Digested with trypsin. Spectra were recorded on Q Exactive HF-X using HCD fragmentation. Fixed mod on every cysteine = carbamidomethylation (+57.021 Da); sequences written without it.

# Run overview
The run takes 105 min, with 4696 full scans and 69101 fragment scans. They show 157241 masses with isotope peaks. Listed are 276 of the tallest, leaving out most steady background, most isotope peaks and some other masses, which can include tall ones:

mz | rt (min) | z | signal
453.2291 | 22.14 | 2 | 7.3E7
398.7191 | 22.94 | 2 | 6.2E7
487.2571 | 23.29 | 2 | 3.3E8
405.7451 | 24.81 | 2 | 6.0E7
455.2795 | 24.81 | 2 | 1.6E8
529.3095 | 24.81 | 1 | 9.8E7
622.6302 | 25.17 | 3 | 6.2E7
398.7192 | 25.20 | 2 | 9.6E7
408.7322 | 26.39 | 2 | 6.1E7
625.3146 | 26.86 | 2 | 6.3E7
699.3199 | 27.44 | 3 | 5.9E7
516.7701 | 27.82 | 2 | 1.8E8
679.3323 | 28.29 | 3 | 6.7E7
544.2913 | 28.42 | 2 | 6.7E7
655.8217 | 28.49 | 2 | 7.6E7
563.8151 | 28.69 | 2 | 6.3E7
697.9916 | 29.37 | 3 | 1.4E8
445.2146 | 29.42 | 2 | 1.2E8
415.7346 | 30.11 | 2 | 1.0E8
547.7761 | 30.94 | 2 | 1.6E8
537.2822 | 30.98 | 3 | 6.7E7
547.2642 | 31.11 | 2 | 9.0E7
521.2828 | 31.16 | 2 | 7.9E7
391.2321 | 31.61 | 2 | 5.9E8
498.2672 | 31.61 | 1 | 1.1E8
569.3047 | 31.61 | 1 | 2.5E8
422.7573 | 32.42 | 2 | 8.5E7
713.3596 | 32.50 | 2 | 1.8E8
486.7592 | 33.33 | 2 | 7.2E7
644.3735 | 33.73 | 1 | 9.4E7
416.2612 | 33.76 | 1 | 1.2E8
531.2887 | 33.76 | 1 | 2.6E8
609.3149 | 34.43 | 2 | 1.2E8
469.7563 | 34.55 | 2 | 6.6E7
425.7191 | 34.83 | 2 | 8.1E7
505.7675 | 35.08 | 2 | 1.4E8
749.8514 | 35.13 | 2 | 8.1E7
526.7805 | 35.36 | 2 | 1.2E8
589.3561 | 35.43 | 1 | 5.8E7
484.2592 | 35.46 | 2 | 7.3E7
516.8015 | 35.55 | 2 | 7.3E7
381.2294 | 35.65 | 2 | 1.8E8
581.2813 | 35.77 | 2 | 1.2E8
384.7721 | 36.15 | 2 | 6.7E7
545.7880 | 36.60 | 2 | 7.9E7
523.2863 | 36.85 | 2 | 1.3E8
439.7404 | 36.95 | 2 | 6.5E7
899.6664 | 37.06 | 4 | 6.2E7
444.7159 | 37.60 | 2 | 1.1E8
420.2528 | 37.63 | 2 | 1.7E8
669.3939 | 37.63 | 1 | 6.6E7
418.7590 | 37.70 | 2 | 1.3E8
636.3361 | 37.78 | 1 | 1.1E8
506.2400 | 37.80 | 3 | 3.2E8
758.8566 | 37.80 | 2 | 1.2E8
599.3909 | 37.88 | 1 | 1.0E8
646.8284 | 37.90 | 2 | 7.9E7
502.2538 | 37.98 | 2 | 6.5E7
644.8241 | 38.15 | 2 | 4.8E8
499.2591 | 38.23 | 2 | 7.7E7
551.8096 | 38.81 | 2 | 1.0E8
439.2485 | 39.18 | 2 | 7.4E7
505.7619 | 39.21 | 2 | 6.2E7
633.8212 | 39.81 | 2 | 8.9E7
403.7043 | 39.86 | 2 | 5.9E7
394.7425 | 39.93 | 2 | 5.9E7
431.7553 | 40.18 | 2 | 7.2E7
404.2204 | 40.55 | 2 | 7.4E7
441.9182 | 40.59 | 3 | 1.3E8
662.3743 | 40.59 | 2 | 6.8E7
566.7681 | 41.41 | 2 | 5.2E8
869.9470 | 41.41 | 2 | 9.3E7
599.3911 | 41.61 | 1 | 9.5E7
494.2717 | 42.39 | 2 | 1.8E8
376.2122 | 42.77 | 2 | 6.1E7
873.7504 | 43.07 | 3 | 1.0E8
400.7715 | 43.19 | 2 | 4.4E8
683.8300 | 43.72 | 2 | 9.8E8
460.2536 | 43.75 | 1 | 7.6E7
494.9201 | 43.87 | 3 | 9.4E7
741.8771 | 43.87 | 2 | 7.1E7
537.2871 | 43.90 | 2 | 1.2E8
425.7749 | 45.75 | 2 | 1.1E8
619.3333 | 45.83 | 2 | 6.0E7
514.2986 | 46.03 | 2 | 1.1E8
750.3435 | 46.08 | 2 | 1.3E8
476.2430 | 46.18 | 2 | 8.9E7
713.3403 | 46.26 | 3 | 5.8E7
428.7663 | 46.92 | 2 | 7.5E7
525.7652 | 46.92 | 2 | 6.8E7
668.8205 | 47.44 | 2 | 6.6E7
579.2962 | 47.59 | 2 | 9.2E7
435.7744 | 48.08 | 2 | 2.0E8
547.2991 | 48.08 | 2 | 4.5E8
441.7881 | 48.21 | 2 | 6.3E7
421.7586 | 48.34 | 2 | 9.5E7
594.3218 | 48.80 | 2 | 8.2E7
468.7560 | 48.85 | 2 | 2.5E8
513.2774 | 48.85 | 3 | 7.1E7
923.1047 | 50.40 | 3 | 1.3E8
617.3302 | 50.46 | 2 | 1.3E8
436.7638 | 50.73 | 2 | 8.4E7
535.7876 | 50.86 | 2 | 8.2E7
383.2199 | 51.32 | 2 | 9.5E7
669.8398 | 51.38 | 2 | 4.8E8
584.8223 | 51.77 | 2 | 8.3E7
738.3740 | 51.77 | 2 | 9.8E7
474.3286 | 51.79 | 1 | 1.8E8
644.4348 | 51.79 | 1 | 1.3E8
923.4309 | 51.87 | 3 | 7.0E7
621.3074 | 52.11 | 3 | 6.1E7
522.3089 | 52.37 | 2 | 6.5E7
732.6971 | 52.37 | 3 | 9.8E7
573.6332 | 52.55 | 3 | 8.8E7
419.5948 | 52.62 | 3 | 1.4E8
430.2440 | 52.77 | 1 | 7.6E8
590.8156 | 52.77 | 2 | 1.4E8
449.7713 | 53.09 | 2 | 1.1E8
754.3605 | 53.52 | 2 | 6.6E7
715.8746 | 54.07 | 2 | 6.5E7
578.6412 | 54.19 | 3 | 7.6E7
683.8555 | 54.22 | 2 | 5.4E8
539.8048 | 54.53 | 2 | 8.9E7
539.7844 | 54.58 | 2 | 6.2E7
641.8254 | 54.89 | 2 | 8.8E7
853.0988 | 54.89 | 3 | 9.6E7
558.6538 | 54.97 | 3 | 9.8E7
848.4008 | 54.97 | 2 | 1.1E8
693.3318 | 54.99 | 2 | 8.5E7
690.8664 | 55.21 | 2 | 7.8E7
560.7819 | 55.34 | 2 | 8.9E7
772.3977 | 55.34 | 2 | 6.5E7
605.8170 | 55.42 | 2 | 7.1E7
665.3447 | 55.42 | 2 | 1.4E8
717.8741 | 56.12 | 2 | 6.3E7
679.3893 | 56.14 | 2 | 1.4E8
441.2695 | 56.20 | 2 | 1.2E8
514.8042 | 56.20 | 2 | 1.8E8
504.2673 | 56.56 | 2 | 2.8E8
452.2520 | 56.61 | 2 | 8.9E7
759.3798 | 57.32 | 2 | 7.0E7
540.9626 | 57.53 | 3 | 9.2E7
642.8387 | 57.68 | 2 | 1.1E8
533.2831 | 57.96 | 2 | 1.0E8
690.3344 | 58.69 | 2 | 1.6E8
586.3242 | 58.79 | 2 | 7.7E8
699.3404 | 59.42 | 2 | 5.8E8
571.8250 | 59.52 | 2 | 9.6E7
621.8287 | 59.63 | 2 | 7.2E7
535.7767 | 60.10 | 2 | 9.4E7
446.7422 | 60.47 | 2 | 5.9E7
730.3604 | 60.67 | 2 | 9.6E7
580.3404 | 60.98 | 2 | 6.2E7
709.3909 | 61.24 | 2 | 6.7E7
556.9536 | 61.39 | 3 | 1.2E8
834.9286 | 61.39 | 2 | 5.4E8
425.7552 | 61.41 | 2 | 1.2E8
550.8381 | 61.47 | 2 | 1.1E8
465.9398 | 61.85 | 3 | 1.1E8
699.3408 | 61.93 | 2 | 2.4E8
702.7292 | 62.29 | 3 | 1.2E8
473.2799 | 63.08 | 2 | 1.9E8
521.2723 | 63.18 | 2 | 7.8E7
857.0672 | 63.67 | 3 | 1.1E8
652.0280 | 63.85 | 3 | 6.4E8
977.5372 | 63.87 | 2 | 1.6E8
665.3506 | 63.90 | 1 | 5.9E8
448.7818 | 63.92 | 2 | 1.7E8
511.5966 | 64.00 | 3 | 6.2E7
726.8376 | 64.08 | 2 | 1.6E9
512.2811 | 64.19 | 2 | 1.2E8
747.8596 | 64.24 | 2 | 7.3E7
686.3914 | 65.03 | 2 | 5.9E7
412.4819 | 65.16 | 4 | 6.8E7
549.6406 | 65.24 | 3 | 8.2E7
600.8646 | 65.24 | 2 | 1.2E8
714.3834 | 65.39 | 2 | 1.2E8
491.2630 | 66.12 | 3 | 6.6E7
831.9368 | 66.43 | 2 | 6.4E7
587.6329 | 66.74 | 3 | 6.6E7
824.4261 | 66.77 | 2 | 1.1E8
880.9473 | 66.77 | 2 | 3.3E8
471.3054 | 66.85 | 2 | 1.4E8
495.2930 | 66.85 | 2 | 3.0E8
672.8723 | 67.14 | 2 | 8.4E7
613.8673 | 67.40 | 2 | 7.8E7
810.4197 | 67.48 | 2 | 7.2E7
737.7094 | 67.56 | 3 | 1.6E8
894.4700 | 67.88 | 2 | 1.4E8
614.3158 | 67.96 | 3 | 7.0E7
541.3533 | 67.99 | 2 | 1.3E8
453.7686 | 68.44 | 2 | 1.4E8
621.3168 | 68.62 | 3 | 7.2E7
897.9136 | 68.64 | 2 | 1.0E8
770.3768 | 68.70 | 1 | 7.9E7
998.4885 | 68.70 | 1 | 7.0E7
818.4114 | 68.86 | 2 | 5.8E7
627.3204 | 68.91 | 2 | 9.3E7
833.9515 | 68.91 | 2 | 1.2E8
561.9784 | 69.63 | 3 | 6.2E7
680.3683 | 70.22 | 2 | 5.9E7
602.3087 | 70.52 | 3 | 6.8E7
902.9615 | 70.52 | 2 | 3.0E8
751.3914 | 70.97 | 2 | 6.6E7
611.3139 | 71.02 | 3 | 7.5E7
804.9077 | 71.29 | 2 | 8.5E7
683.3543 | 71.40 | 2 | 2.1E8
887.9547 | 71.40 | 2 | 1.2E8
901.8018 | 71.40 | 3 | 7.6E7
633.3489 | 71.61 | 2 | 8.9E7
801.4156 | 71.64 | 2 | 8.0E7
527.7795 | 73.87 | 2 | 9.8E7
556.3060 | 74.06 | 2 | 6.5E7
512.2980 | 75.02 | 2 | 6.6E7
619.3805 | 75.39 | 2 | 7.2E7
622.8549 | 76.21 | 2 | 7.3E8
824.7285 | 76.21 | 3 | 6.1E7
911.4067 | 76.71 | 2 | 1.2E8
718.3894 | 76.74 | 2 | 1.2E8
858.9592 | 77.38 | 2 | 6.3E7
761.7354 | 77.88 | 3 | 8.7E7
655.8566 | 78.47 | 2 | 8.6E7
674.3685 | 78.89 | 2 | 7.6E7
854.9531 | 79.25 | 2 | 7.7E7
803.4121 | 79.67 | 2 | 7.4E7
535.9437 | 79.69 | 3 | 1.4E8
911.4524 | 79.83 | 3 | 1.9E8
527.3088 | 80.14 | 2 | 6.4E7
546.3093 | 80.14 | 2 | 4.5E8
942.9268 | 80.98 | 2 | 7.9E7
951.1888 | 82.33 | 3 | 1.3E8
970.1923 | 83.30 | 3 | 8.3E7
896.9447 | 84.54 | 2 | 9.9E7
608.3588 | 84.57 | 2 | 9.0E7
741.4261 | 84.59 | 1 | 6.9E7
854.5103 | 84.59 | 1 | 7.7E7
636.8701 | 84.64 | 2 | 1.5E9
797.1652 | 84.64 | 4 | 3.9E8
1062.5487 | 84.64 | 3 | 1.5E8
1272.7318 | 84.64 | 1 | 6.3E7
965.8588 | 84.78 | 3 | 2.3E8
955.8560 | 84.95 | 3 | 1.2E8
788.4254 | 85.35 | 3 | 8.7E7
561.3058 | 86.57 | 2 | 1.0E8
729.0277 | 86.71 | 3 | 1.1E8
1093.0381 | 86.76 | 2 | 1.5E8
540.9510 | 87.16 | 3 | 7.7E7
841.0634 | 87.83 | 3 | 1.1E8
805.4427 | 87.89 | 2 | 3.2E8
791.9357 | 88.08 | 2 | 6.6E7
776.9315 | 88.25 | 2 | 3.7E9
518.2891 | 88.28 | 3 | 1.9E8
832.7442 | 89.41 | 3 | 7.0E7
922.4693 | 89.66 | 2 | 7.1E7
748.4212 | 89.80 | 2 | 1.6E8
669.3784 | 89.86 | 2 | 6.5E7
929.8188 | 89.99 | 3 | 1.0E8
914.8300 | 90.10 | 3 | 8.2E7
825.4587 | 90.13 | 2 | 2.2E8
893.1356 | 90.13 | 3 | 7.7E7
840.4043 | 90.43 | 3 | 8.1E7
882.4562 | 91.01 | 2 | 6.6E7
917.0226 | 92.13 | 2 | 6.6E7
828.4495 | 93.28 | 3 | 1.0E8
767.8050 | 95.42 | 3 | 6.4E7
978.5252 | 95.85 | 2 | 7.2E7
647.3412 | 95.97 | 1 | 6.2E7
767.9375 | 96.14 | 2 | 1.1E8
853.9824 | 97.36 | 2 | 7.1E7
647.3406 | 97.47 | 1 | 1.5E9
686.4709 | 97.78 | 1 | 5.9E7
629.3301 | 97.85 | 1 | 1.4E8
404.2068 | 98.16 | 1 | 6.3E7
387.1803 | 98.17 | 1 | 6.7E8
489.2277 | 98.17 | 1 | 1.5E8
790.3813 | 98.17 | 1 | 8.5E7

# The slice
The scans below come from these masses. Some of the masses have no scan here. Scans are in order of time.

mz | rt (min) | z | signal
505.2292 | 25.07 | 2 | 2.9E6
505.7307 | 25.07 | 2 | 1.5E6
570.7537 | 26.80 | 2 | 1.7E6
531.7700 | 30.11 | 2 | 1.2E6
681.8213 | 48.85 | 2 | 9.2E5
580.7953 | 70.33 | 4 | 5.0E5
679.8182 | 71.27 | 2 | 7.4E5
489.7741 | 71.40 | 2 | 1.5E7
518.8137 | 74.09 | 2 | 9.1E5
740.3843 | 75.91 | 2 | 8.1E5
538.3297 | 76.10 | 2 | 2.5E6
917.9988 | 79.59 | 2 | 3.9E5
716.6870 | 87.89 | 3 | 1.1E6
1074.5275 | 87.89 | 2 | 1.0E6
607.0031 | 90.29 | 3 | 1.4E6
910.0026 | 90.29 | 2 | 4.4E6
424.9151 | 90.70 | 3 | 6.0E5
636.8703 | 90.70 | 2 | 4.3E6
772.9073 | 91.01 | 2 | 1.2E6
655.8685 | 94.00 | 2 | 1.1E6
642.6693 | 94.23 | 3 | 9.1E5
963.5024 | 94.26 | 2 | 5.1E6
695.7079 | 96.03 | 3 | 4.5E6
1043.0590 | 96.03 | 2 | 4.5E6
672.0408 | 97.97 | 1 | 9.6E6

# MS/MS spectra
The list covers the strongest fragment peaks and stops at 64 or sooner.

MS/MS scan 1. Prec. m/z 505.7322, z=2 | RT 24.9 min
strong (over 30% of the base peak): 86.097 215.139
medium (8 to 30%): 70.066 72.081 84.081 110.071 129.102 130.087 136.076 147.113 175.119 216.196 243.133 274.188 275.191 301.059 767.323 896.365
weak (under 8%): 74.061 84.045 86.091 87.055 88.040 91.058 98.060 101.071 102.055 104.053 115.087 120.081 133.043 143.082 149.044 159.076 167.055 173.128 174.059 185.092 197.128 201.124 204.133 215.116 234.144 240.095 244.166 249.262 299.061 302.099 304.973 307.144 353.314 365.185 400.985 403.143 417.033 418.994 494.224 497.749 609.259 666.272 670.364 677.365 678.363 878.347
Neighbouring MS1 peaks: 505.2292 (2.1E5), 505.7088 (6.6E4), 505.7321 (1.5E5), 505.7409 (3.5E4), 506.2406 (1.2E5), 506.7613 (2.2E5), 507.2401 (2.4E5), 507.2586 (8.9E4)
Fragment ions: 86.097 immonium L/I, 215.139 a2, 129.102 y1-H2O, 767.323 y7, 84.081 immonium K-NH3, 243.133 b2, 147.113 y1, 896.365 y8, 130.087 y1-NH3, 102.055 immonium E, 234.144 y2, 666.272 y6, 878.347 y8-H2O, 365.185 y3, 403.143 int(ETGD), 84.045 immonium E-H2O, 74.061 immonium T, 88.040 immonium D, 104.053 immonium M, 494.224 y4, 159.076 int(TG), 609.259 y5, 302.099 int(GDE)
Best hit: IETGDEMSK as its M+1 isotope
Probability correct: 0.99

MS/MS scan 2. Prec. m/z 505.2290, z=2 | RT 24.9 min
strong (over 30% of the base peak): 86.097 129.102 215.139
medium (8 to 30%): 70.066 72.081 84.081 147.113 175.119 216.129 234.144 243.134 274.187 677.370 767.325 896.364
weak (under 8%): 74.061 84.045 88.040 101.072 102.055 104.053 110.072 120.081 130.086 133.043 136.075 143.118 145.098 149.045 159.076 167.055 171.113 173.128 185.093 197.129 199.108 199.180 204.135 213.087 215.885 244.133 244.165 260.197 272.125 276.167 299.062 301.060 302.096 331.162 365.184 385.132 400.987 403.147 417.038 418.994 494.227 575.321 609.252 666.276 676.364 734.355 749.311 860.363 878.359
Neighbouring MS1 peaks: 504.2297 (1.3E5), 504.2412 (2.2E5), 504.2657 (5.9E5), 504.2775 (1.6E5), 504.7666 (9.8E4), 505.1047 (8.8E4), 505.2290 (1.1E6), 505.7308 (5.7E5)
Fragment ions: 86.097 immonium L/I, 215.139 a2, 129.102 y1-H2O, 767.325 y7, 243.134 b2, 84.081 immonium K-NH3, 147.113 y1, 896.364 y8, 234.144 y2, 878.359 y8-H2O, 666.276 y6, 102.055 immonium E, 494.227 y4, 130.086 y1-NH3, 365.184 y3, 84.045 immonium E-H2O, 403.147 int(ETGD), 74.061 immonium T, 88.040 immonium D, 609.252 y5, 159.076 int(TG), 104.053 immonium M, 749.311 y7-H2O, 302.096 int(GDE)
Best hit: IETGDEMSK
Probability correct: 0.99

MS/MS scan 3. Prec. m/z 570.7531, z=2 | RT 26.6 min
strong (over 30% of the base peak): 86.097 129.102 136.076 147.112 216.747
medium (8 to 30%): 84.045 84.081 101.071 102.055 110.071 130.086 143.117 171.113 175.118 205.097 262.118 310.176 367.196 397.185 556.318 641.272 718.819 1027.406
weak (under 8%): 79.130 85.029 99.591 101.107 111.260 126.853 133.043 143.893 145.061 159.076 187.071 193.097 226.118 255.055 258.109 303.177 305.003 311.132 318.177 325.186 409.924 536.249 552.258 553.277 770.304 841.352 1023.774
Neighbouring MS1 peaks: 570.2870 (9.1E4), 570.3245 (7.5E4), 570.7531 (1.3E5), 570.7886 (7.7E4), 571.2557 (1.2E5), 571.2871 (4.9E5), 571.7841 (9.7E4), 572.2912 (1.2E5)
Fragment ions: 86.097 immonium L/I, 129.102 y1-H2O, 147.112 y1, 136.076 immonium Y, 84.081 immonium K-NH3, 1027.406 y9, 130.086 y1-NH3, 171.113 b2, 102.055 immonium E, 84.045 immonium E-H2O, 641.272 y5, 143.117 a2, 841.352 y7, 258.109 int(GEA), 770.304 y6, 133.043 immonium C(cam), 318.177 y3, 101.107 immonium K
Best hit: IGEAECYGNK
Probability correct: 0.95

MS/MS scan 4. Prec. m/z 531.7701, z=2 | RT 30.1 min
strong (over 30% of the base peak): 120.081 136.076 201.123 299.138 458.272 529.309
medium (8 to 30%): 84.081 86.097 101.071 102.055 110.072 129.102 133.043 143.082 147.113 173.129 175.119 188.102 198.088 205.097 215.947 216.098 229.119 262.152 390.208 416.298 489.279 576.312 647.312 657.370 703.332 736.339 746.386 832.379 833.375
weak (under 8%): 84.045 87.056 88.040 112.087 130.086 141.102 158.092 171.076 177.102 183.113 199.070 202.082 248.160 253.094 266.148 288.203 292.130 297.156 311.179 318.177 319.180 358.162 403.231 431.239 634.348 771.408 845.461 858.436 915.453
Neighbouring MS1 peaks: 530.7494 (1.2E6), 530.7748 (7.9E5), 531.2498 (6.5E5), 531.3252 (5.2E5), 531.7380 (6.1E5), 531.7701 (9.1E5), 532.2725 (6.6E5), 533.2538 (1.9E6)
Fragment ions: 458.272 y4, 120.081 immonium F, 529.309 y5, 175.119 y1, 205.097 b2, 657.370 y6, 262.152 y2, 101.071 immonium Q, 87.056 immonium N, 858.436 y8, 915.453 y9, 84.045 immonium Q-NH3, 771.408 y7, 158.092 y1-NH3, 292.130 b3, 177.102 a2, 297.156 int(QAP), 112.087 immonium R-NH3
Best hit: FGSNQAPVSR
Probability correct: 0.99

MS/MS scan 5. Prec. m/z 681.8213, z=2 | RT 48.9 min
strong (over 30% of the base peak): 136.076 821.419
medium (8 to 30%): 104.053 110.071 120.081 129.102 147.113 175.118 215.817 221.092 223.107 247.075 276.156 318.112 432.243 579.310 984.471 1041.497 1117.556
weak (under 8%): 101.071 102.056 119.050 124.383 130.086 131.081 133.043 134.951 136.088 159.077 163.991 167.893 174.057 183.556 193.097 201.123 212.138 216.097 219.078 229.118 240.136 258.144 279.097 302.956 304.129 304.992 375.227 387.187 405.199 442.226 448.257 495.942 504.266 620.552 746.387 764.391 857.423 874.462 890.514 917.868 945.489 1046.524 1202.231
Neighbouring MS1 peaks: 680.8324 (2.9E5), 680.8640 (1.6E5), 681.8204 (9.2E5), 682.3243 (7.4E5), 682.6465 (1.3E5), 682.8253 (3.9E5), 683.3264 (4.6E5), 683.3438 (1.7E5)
Fragment ions: 136.076 immonium Y, 821.419 y8, 1041.497 y10, 129.102 y1-H2O, 147.113 y1, 221.092 int(YG), 120.081 immonium F, 984.471 y9, 579.310 y5, 432.243 y4, 276.156 y2, 258.144 y2-H2O, 130.086 y1-NH3, 131.081 a2, 304.129 b3-H2O, 101.071 immonium Q, 159.077 b2, 746.387 y7-H2O, 764.391 y7, 201.123 int(VE-CO), 193.097 int(YG-CO), 375.227 y3, 229.118 int(VE), 102.056 immonium E
Best hit: ASYGYGGQFGVEK
Probability correct: 0.99

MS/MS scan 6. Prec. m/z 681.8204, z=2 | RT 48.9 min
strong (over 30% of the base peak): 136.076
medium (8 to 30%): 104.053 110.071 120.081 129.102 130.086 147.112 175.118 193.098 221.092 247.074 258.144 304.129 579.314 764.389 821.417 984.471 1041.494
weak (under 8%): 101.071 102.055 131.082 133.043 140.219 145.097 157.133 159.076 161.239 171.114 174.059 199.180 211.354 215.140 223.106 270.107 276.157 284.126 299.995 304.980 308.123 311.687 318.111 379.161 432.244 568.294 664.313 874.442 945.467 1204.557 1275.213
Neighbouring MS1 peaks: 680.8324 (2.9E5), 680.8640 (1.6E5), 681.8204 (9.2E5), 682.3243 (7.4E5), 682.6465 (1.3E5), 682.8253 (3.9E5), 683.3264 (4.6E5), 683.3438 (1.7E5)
Same precursor as scan 5 and at about the same time. Shared peaks include scan 5's y1, y2, y4, y5, y7, y8, y9 and y10.
Fragment ions: 136.076 immonium Y, 129.102 y1-H2O, 821.417 y8, 1041.494 y10, 147.112 y1, 120.081 immonium F, 130.086 y1-NH3, 579.314 y5, 258.144 y2-H2O, 221.092 int(YG), 984.471 y9, 764.389 y7, 193.098 int(YG-CO), 304.129 b3-H2O, 432.244 y4, 379.161 b4, 1204.557 y11, 101.071 immonium Q, 159.076 b2, 276.157 y2, 308.123 int(SYG), 102.055 immonium E, 131.082 a2
Best hit: ASYGYGGQFGVEK
Probability correct: 0.99

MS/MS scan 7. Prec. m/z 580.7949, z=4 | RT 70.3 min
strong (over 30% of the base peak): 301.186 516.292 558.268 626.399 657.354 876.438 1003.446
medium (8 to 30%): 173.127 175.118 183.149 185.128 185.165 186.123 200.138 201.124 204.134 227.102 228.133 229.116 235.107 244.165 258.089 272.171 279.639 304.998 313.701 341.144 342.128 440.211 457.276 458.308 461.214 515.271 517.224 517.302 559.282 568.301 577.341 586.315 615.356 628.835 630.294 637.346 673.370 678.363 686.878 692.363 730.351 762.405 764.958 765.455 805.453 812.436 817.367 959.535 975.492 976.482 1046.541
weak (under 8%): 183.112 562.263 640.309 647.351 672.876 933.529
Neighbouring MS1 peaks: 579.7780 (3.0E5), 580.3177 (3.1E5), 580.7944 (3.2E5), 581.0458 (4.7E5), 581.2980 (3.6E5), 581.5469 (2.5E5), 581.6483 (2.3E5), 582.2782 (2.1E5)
Fragment ions: 301.186 y3, 558.268 y5, 200.138 a2, 228.133 b2, 279.639 y5^2, 686.878 b12^2, 817.367 y7, 341.144 int(PEN), 628.835 b11-NH3^2, 577.341 b5, 692.363 b6, 461.214 y4, 204.134 y2, 440.211 int(PENV), 805.453 b7, 678.363 b12-NH3^2, 186.123 y2-H2O, 637.346 b11^2, 640.309 y6-NH3
Best hit: NIVHLDLKPENVMCVPCPGK
Probability correct: 0.99

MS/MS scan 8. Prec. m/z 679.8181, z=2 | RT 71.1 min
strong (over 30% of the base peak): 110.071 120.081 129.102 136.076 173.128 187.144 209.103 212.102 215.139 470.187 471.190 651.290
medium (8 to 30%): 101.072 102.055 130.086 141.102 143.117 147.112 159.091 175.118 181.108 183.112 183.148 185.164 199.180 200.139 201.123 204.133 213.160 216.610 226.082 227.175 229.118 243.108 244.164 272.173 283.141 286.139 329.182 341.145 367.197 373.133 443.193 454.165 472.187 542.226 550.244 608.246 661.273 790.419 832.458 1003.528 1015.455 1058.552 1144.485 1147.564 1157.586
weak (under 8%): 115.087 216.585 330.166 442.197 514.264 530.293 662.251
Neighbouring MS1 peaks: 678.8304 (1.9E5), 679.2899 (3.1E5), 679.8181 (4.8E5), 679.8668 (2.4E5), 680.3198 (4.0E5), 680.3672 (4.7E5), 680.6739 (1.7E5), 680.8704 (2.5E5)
Fragment ions: 187.144 a2, 129.102 y1-H2O, 120.081 immonium F, 136.076 immonium Y, 215.139 b2, 159.091 immonium W, 147.112 y1, 1144.485 y9, 204.133 y2, 367.197 y3, 102.055 immonium E, 130.086 y1-NH3, 1015.455 y8, 514.264 y4
Best hit: TLEAEDWFYGK
Probability correct: 0.99

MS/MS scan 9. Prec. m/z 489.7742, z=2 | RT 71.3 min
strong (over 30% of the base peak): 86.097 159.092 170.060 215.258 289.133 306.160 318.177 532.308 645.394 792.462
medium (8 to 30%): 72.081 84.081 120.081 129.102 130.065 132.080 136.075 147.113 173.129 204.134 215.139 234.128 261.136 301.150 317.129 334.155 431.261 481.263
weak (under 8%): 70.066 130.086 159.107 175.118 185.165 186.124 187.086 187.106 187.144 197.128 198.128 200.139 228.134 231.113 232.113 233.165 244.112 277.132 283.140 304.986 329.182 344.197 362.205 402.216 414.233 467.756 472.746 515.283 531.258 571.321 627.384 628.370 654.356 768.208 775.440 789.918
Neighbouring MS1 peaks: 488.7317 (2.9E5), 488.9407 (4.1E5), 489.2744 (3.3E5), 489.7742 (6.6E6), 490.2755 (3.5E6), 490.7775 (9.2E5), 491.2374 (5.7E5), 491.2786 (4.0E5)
Fragment ions: no assignments
Best hit: no reliable match

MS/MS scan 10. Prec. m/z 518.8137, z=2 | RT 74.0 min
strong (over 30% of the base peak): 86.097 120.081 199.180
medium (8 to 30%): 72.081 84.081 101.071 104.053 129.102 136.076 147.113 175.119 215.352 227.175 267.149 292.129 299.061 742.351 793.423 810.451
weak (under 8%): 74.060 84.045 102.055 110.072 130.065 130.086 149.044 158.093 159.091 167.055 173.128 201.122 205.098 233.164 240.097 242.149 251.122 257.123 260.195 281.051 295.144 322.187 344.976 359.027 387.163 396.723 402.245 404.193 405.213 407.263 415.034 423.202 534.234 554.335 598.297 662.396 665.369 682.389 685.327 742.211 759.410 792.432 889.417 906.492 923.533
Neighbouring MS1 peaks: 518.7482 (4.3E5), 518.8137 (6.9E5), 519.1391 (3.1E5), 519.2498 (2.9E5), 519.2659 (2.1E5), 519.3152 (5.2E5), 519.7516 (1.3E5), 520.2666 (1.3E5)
Fragment ions: 120.081 immonium F, 86.097 immonium L/I, 199.180 a2, 267.149 int(FF-CO), 147.113 y1, 810.451 y6, 101.071 immonium Q, 227.175 b2, 129.102 y1-H2O, 84.081 immonium K-NH3, 793.423 y6-NH3, 130.086 y1-NH3, 84.045 immonium Q-NH3, 260.195 y2, 295.144 int(FF), 554.335 y4, 682.389 y5, 242.149 int(LQ), 923.533 y7, 759.410 b6-H2O, 407.263 y3, 423.202 int(QFF), 257.123 int(QQ), 404.193 int(QQF), 665.369 y5-NH3
Best hit: LLQQFFIK
Probability correct: 0.99

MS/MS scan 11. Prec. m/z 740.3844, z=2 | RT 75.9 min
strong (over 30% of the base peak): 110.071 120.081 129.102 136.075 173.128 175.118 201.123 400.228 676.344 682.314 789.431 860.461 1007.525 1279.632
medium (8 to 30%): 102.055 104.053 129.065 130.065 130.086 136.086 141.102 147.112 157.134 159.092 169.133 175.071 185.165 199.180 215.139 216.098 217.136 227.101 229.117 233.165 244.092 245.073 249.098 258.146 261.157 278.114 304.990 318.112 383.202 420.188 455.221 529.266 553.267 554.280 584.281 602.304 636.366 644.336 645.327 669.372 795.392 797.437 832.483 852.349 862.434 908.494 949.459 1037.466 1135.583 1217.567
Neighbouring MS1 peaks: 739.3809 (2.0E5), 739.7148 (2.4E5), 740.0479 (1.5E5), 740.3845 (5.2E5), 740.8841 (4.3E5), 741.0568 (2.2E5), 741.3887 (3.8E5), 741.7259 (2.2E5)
Fragment ions: 173.128 a2, 400.228 y4, 120.081 immonium F, 1007.525 y9, 860.461 y8, 676.344 y6, 789.431 y7, 201.123 b2, 175.118 y1, 1279.632 y12, 383.202 y4-NH3, 529.266 y5, 258.146 b3, 102.055 immonium E, 216.098 int(SQ), 261.157 int(IF), 129.065 int(GA), 1135.583 y10, 233.165 int(IF-CO), 1217.567 b12-NH3, 420.188 int(GSQF), 455.221 b5-H2O, 227.101 int(EP)
Best hit: SIGSQFAIFEPGAR
Probability correct: 0.99

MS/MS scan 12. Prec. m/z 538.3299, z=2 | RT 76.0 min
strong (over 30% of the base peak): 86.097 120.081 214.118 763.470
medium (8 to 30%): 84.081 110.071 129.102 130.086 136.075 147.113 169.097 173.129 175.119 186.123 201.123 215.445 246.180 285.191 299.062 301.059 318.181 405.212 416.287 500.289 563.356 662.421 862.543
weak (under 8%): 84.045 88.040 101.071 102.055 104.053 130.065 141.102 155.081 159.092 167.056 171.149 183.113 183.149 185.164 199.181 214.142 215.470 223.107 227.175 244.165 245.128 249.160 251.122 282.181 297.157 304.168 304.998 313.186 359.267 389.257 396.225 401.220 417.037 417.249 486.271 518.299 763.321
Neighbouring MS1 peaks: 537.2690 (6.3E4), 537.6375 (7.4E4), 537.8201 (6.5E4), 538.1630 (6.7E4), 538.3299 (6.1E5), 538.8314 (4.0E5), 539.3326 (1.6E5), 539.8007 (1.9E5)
Fragment ions: 86.097 immonium L/I, 214.118 b3, 763.470 y7, 120.081 immonium F, 862.543 y8, 563.356 y5, 129.102 y1-H2O, 662.421 y6, 147.113 y1, 246.180 y2, 201.123 int(VT), 84.081 immonium K-NH3, 173.129 int(VT-CO), 186.123 a3, 285.191 a4, 416.287 y4, 318.181 int(FGI), 405.212 int(TVFG), 130.086 y1-NH3, 417.249 int(VFGI), 396.225 b5-H2O, 313.186 b4, 183.113 int(VT-H2O), 282.181 y5^2, 304.168 int(VFG), 359.267 y3
Best hit: GGVVTVFGIVK
Probability correct: 0.99

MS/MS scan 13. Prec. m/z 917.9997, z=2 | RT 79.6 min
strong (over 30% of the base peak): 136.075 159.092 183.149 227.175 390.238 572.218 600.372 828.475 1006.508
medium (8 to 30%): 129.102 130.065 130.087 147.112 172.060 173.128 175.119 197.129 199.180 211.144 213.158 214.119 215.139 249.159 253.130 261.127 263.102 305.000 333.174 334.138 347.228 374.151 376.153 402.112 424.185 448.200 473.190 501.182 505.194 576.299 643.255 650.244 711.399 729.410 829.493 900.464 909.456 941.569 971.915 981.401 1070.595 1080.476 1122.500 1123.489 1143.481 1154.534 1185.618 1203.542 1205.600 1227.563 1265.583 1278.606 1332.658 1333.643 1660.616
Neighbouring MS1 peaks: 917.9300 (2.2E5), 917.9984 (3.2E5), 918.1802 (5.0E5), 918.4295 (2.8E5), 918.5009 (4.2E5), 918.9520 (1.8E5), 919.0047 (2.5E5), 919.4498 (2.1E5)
Fragment ions: 136.075 immonium Y, 600.372 y6, 227.175 b2, 390.238 b3, 828.475 y8, 199.180 a2, 1332.658 b11, 1185.618 y11, 729.410 y7, 129.102 y1-H2O, 941.569 y9, 347.228 y3, 130.087 y1-NH3, 1070.595 y10, 147.112 y1, 505.194 int(LM[+15.9949]DE), 711.399 y7-H2O, 424.185 int(YLM[+15.9949]), 376.153 int(LM[+15.9949]D)
Best hit: LLYLM[+15.9949]DEIVEPGVTVK
Probability correct: 0.99

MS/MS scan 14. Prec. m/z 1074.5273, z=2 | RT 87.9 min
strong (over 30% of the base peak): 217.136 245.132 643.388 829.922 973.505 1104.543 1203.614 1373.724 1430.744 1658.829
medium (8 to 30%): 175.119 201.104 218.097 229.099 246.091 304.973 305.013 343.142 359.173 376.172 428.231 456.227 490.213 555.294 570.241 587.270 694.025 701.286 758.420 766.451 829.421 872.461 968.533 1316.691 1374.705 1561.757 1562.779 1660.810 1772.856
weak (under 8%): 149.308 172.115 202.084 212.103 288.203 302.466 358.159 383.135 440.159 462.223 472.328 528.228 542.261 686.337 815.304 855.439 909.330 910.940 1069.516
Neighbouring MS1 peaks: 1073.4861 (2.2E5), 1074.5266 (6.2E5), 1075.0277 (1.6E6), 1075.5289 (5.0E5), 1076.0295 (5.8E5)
Fragment ions: 1203.614 y11, 1658.829 y16, 1104.543 y10, 1430.744 y14, 245.132 b2, 217.136 a2, 643.388 y6, 1373.724 y13, 973.505 y9, 829.922 y16^2, 456.227 int(LMNP), 246.091 int(MN), 872.461 y8, 1561.757 y15, 1316.691 y12, 175.119 y1, 570.241 b5-NH3, 490.213 b4, 343.142 int(MNP), 376.172 b3, 701.286 b6-NH3, 555.294 int(PMGGIV), 359.173 int(LMN), 1772.856 y17, 218.097 int(MN-CO), 587.270 b5, 201.104 int(PM-CO), 229.099 int(PM), 758.420 y7, 472.328 y4, 462.223 a4, 855.439 y8-NH3, 288.203 y2, 358.159 b3-H2O, 212.103 int(NP)
Best hit: MLMNPMGGIVMTNDGNAILR
Probability correct: 0.99

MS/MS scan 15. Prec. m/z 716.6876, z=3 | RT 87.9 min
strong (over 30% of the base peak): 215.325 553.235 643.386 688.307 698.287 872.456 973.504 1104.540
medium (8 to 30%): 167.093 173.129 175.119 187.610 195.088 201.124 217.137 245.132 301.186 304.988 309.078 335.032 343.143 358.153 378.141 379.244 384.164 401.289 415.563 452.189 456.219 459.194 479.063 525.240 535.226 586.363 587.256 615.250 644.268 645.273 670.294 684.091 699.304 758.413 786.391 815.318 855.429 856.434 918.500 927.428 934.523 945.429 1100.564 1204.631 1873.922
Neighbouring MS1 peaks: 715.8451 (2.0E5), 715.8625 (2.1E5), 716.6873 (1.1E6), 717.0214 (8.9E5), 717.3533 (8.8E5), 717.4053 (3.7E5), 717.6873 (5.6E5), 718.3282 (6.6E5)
Same neutral mass as scan 14, in a different charge state and at about the same time. The peaks in common include that scan's b2, y1, y6, y7, y8, y9 and y10.
Fragment ions: 872.456 y8, 973.504 y9, 643.386 y6, 1104.540 y10, 217.137 a2, 758.413 y7, 245.132 b2, 175.119 y1, 855.429 y8-NH3, 945.429 b9, 401.289 y3, 927.428 b9-H2O, 586.363 y5, 815.318 b8-NH3, 343.143 int(MNP)
Best hit: MLMNPMGGIVMTNDGNAILR
Probability correct: 0.99

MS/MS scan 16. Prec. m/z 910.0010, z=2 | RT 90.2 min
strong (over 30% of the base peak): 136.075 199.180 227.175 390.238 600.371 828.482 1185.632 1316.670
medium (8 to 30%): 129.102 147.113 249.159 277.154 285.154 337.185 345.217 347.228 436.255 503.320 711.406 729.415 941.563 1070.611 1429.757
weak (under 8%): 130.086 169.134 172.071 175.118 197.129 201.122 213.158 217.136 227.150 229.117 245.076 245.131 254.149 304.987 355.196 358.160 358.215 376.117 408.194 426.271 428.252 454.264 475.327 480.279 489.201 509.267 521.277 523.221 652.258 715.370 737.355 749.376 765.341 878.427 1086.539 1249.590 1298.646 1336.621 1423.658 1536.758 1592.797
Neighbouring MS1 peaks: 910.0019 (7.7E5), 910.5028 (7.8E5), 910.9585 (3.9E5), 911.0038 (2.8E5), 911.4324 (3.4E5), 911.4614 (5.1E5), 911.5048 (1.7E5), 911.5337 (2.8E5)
Compared with scan 13, this peptide measures about 16.00 Da lighter. Shared peaks include scan 13's y1, y3, y6, y7, y8, y9, y10 and y11. Shifted by that mass: that scan's b11 to 1316.670.
Fragment ions: 600.371 y6, 227.175 b2, 390.238 b3, 136.075 immonium Y, 828.482 y8, 199.180 a2, 1185.632 y11, 1316.670 b11, 249.159 int(LY-CO), 277.154 int(LY), 729.415 y7, 347.228 y3, 941.563 y9, 1070.611 y10, 503.320 b4, 1429.757 y13, 129.102 y1-H2O, 147.113 y1, 711.406 y7-H2O, 454.264 int(PGVTV), 489.201 int(LMDE), 355.196 int(PGVT), 523.221 int(YLMD), 1592.797 y14, 376.117 int(MDE), 358.160 int(DEI), 408.194 int(YLM), 254.149 int(PGV), 521.277 int(LYLM), 475.327 a4, 245.131 int(LM), 878.427 b7, 749.376 b6, 130.086 y1-NH3, 715.370 y13^2, 201.122 int(VT), 245.076 int(DE), 1298.646 b11-H2O, 229.117 int(VE), 217.136 int(LM-CO), 213.158 int(IV)
Best hit: LLYLMDEIVEPGVTVK
Probability correct: 0.99

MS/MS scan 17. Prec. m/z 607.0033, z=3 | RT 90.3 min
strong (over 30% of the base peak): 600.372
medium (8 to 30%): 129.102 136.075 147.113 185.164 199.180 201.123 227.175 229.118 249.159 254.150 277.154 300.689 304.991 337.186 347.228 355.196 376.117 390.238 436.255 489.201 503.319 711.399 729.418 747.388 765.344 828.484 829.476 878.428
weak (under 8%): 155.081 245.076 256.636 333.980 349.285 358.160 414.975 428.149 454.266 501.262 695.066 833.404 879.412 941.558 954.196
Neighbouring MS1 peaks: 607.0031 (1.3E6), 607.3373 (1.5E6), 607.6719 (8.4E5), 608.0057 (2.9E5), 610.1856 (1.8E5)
Same neutral mass as scan 16, in a different charge state and at about the same time. Recurring here: that scan's b4, b7, y1, y3, y6, y7, y8 and y9.
Fragment ions: 600.372 y6, 828.484 y8, 199.180 a2, 729.418 y7, 136.075 immonium Y, 300.689 y6^2, 227.175 b2, 277.154 int(LY), 711.399 y7-H2O, 390.238 b3, 347.228 y3, 878.428 b7, 503.319 b4, 249.159 int(LY-CO), 201.123 int(VT), 254.150 int(PGV), 129.102 y1-H2O, 376.117 int(MDE), 229.118 int(VE), 355.196 int(PGVT), 489.201 int(LMDE), 147.113 y1, 245.076 int(DE), 941.558 y9, 454.266 int(PGVTV), 155.081 int(PG), 358.160 int(DEI)
Best hit: LLYLMDEIVEPGVTVK
Probability correct: 0.99

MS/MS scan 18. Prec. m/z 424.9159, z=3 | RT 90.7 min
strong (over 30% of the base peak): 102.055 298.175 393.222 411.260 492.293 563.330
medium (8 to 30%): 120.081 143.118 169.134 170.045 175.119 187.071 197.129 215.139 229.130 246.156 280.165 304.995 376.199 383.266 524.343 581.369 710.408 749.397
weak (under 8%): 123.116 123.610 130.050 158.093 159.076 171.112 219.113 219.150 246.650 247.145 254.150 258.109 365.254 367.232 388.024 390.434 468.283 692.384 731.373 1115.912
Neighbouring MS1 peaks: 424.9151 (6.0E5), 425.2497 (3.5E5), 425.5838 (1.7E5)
Fragment ions: 393.222 y3, 492.293 y4, 563.330 y5, 298.175 b3, 411.260 b4, 102.055 immonium E, 175.119 y1, 246.156 y2, 187.071 int(GE), 120.081 immonium F, 280.165 b3-H2O, 143.118 int(IG-CO), 749.397 y7, 169.134 a2, 197.129 b2, 383.266 a4, 524.343 b5, 376.199 y3-NH3, 710.408 b7, 229.130 y2-NH3, 581.369 b6, 215.139 int(TL), 171.112 int(IG), 159.076 int(GE-CO), 158.093 y1-NH3, 258.109 int(GEA), 219.113 int(FA), 219.150 int(VF-CO), 246.650 y4^2, 247.145 int(VF)
Best hit: PVTLIGEAVFAR
Probability correct: 0.99

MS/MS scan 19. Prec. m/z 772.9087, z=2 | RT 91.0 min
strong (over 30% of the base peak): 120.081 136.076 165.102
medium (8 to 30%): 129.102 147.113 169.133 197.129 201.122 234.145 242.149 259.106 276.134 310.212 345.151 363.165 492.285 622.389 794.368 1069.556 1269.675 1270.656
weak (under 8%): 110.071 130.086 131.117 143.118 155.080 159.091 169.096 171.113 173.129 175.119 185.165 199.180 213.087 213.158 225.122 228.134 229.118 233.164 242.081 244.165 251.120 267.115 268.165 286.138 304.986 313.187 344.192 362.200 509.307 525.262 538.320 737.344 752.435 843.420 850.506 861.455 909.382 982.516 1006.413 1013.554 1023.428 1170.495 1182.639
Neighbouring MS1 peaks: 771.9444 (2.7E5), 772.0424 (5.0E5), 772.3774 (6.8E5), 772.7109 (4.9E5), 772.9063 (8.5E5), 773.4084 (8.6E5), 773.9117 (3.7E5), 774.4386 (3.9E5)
Fragment ions: 120.081 immonium F, 276.134 b2, 1269.675 y11, 1069.556 y9, 129.102 y1-H2O, 147.113 y1, 345.151 b3-H2O, 492.285 y4, 363.165 b3, 259.106 b2-NH3, 752.435 y6, 130.086 y1-NH3, 1182.639 y10, 982.516 y8
Best hit: FQSISTEFLTLMK
Probability correct: 0.99

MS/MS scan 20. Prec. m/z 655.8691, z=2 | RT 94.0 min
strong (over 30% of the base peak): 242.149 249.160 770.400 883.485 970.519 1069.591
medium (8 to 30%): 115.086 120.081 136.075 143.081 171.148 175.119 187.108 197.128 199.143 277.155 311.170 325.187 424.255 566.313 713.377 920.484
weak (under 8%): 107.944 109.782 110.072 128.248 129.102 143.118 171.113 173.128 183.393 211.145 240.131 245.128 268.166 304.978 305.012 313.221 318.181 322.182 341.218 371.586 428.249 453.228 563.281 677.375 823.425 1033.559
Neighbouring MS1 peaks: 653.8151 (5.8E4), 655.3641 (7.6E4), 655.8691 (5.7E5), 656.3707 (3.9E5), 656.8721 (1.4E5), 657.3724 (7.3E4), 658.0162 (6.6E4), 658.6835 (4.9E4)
Fragment ions: 970.519 y8, 770.400 y6, 242.149 b3, 1069.591 y9, 883.485 y7, 143.081 b2, 120.081 immonium F, 713.377 y5, 171.148 int(VV-CO), 199.143 int(VV), 175.119 y1, 566.313 y4, 115.086 a2, 187.108 int(VS), 313.221 a4, 341.218 b4, 322.182 y2, 318.181 int(LGF), 171.113 int(AV), 428.249 b5, 143.118 int(AV-CO), 453.228 y3
Best hit: AAVVSLGFLMFR
Probability correct: 0.99

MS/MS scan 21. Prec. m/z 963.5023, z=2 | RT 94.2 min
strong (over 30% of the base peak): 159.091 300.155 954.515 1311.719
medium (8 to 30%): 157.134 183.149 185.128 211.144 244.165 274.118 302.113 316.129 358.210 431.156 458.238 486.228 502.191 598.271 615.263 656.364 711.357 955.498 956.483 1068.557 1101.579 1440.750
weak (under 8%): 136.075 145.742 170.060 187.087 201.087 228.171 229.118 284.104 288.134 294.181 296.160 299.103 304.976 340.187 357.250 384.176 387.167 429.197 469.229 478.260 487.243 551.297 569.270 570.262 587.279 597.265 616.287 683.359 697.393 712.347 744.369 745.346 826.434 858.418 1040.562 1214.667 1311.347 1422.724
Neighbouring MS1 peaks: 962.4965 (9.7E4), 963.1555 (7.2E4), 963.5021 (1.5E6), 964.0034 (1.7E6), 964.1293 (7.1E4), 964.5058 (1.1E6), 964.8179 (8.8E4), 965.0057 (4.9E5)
Fragment ions: 1311.719 y11, 954.515 y8, 159.091 immonium W, 300.155 b3, 302.113 int(DW), 1101.579 y9, 274.118 int(DW-CO), 431.156 int(DWE), 711.357 int(PIEEEL), 598.271 int(PIEEE), 458.238 a4, 211.144 int(PI), 183.149 int(PI-CO), 157.134 a2, 244.165 y2, 185.128 b2, 316.129 int(WE), 358.210 int(PIF), 1440.750 y12, 486.228 b4, 656.364 y11^2, 469.229 int(PIEE), 340.187 int(EPI), 551.297 y9^2, 1214.667 y10, 697.393 int(PIFPIE), 744.369 y6, 357.250 y3, 597.265 b5-H2O, 288.134 int(WE-CO), 229.118 int(LD)
Best hit: ALDWEPIFPIEEELPK
Probability correct: 0.99

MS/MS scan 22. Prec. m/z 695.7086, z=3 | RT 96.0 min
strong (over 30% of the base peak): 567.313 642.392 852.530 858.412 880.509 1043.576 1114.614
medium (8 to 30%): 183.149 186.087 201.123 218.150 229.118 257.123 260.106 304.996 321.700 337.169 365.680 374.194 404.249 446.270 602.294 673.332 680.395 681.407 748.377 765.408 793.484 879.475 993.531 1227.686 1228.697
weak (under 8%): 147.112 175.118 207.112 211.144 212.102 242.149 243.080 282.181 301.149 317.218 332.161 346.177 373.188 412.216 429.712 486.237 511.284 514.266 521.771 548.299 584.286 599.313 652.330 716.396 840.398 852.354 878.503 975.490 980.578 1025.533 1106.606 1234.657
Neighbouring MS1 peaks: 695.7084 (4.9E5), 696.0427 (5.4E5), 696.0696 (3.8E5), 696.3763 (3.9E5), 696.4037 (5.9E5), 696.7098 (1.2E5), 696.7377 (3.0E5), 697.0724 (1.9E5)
Fragment ions: 1043.576 y9, 880.509 y8, 1114.614 y10, 858.412 b9, 567.313 y5, 260.106 b2, 680.395 y6, 404.249 y4, 793.484 y7, 602.294 b6, 673.332 b7, 186.087 int(GQ), 201.123 y2-NH3, 218.150 y2, 1228.697 y11 M+1, 257.123 int(AGQ), 1227.686 y11, 317.218 y3, 147.112 y1, 242.149 int(QI), 373.188 b3, 840.398 b9-H2O, 301.149 int(TGAA), 584.286 b6-H2O
Best hit: VCITGAAGQIAYSLLYSVAK
Probability correct: 0.99

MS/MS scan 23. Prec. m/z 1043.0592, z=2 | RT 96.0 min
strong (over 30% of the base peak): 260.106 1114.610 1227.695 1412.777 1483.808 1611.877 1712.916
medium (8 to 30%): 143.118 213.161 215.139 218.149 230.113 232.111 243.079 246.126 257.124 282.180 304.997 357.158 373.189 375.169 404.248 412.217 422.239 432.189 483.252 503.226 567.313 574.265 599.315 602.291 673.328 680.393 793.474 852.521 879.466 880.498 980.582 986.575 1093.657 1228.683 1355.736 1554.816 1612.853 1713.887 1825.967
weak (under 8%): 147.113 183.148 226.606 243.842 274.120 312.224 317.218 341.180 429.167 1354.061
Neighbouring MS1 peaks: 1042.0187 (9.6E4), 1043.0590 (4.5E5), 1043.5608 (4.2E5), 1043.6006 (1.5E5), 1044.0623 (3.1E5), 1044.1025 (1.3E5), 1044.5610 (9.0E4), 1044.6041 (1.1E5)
Same neutral mass as scan 22, at another charge and at about the same time. The peaks in common include scan 22's y3, y4, y5, y6, y7, y8, y10 and y11.
Fragment ions: 260.106 b2, 1412.777 y13, 1114.610 y10, 1483.808 y14, 1712.916 y17, 1611.877 y16, 1227.695 y11, 404.248 y4, 373.189 b3, 880.498 y8, 567.313 y5, 602.291 b6, 232.111 a2, 357.158 int(CIT-H2O), 1355.736 y12, 673.328 b7, 793.474 y7, 230.113 int(TGA), 218.149 y2, 215.139 int(IT), 680.393 y6, 375.169 int(CIT), 257.124 int(AGQ), 246.126 int(CI-CO), 432.189 int(CITG), 147.113 y1, 274.120 int(CI), 317.218 y3
Best hit: VCITGAAGQIAYSLLYSVAK
Probability correct: 0.99

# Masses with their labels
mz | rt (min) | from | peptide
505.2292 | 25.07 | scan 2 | IETGDEMSK
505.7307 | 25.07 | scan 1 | IETGDEMSK as its M+1 isotope
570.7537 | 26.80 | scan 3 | IGEAECYGNK
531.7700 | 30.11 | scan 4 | FGSNQAPVSR
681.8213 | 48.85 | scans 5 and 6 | ASYGYGGQFGVEK
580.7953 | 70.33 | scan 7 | NIVHLDLKPENVMCVPCPGK
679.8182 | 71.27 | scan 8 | TLEAEDWFYGK
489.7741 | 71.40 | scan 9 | not assigned
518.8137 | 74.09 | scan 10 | LLQQFFIK
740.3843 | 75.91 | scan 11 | SIGSQFAIFEPGAR
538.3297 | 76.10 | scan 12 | GGVVTVFGIVK
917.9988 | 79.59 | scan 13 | LLYLM[+15.9949]DEIVEPGVTVK
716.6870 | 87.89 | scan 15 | MLMNPMGGIVMTNDGNAILR
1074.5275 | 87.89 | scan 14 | MLMNPMGGIVMTNDGNAILR
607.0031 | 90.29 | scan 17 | LLYLMDEIVEPGVTVK
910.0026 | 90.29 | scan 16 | LLYLMDEIVEPGVTVK
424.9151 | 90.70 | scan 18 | PVTLIGEAVFAR
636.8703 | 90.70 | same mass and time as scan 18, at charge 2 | PVTLIGEAVFAR
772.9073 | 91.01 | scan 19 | FQSISTEFLTLMK
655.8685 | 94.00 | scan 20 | AAVVSLGFLMFR
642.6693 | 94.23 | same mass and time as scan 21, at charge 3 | ALDWEPIFPIEEELPK
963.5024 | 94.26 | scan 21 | ALDWEPIFPIEEELPK
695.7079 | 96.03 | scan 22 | VCITGAAGQIAYSLLYSVAK
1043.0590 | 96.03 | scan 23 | VCITGAAGQIAYSLLYSVAK
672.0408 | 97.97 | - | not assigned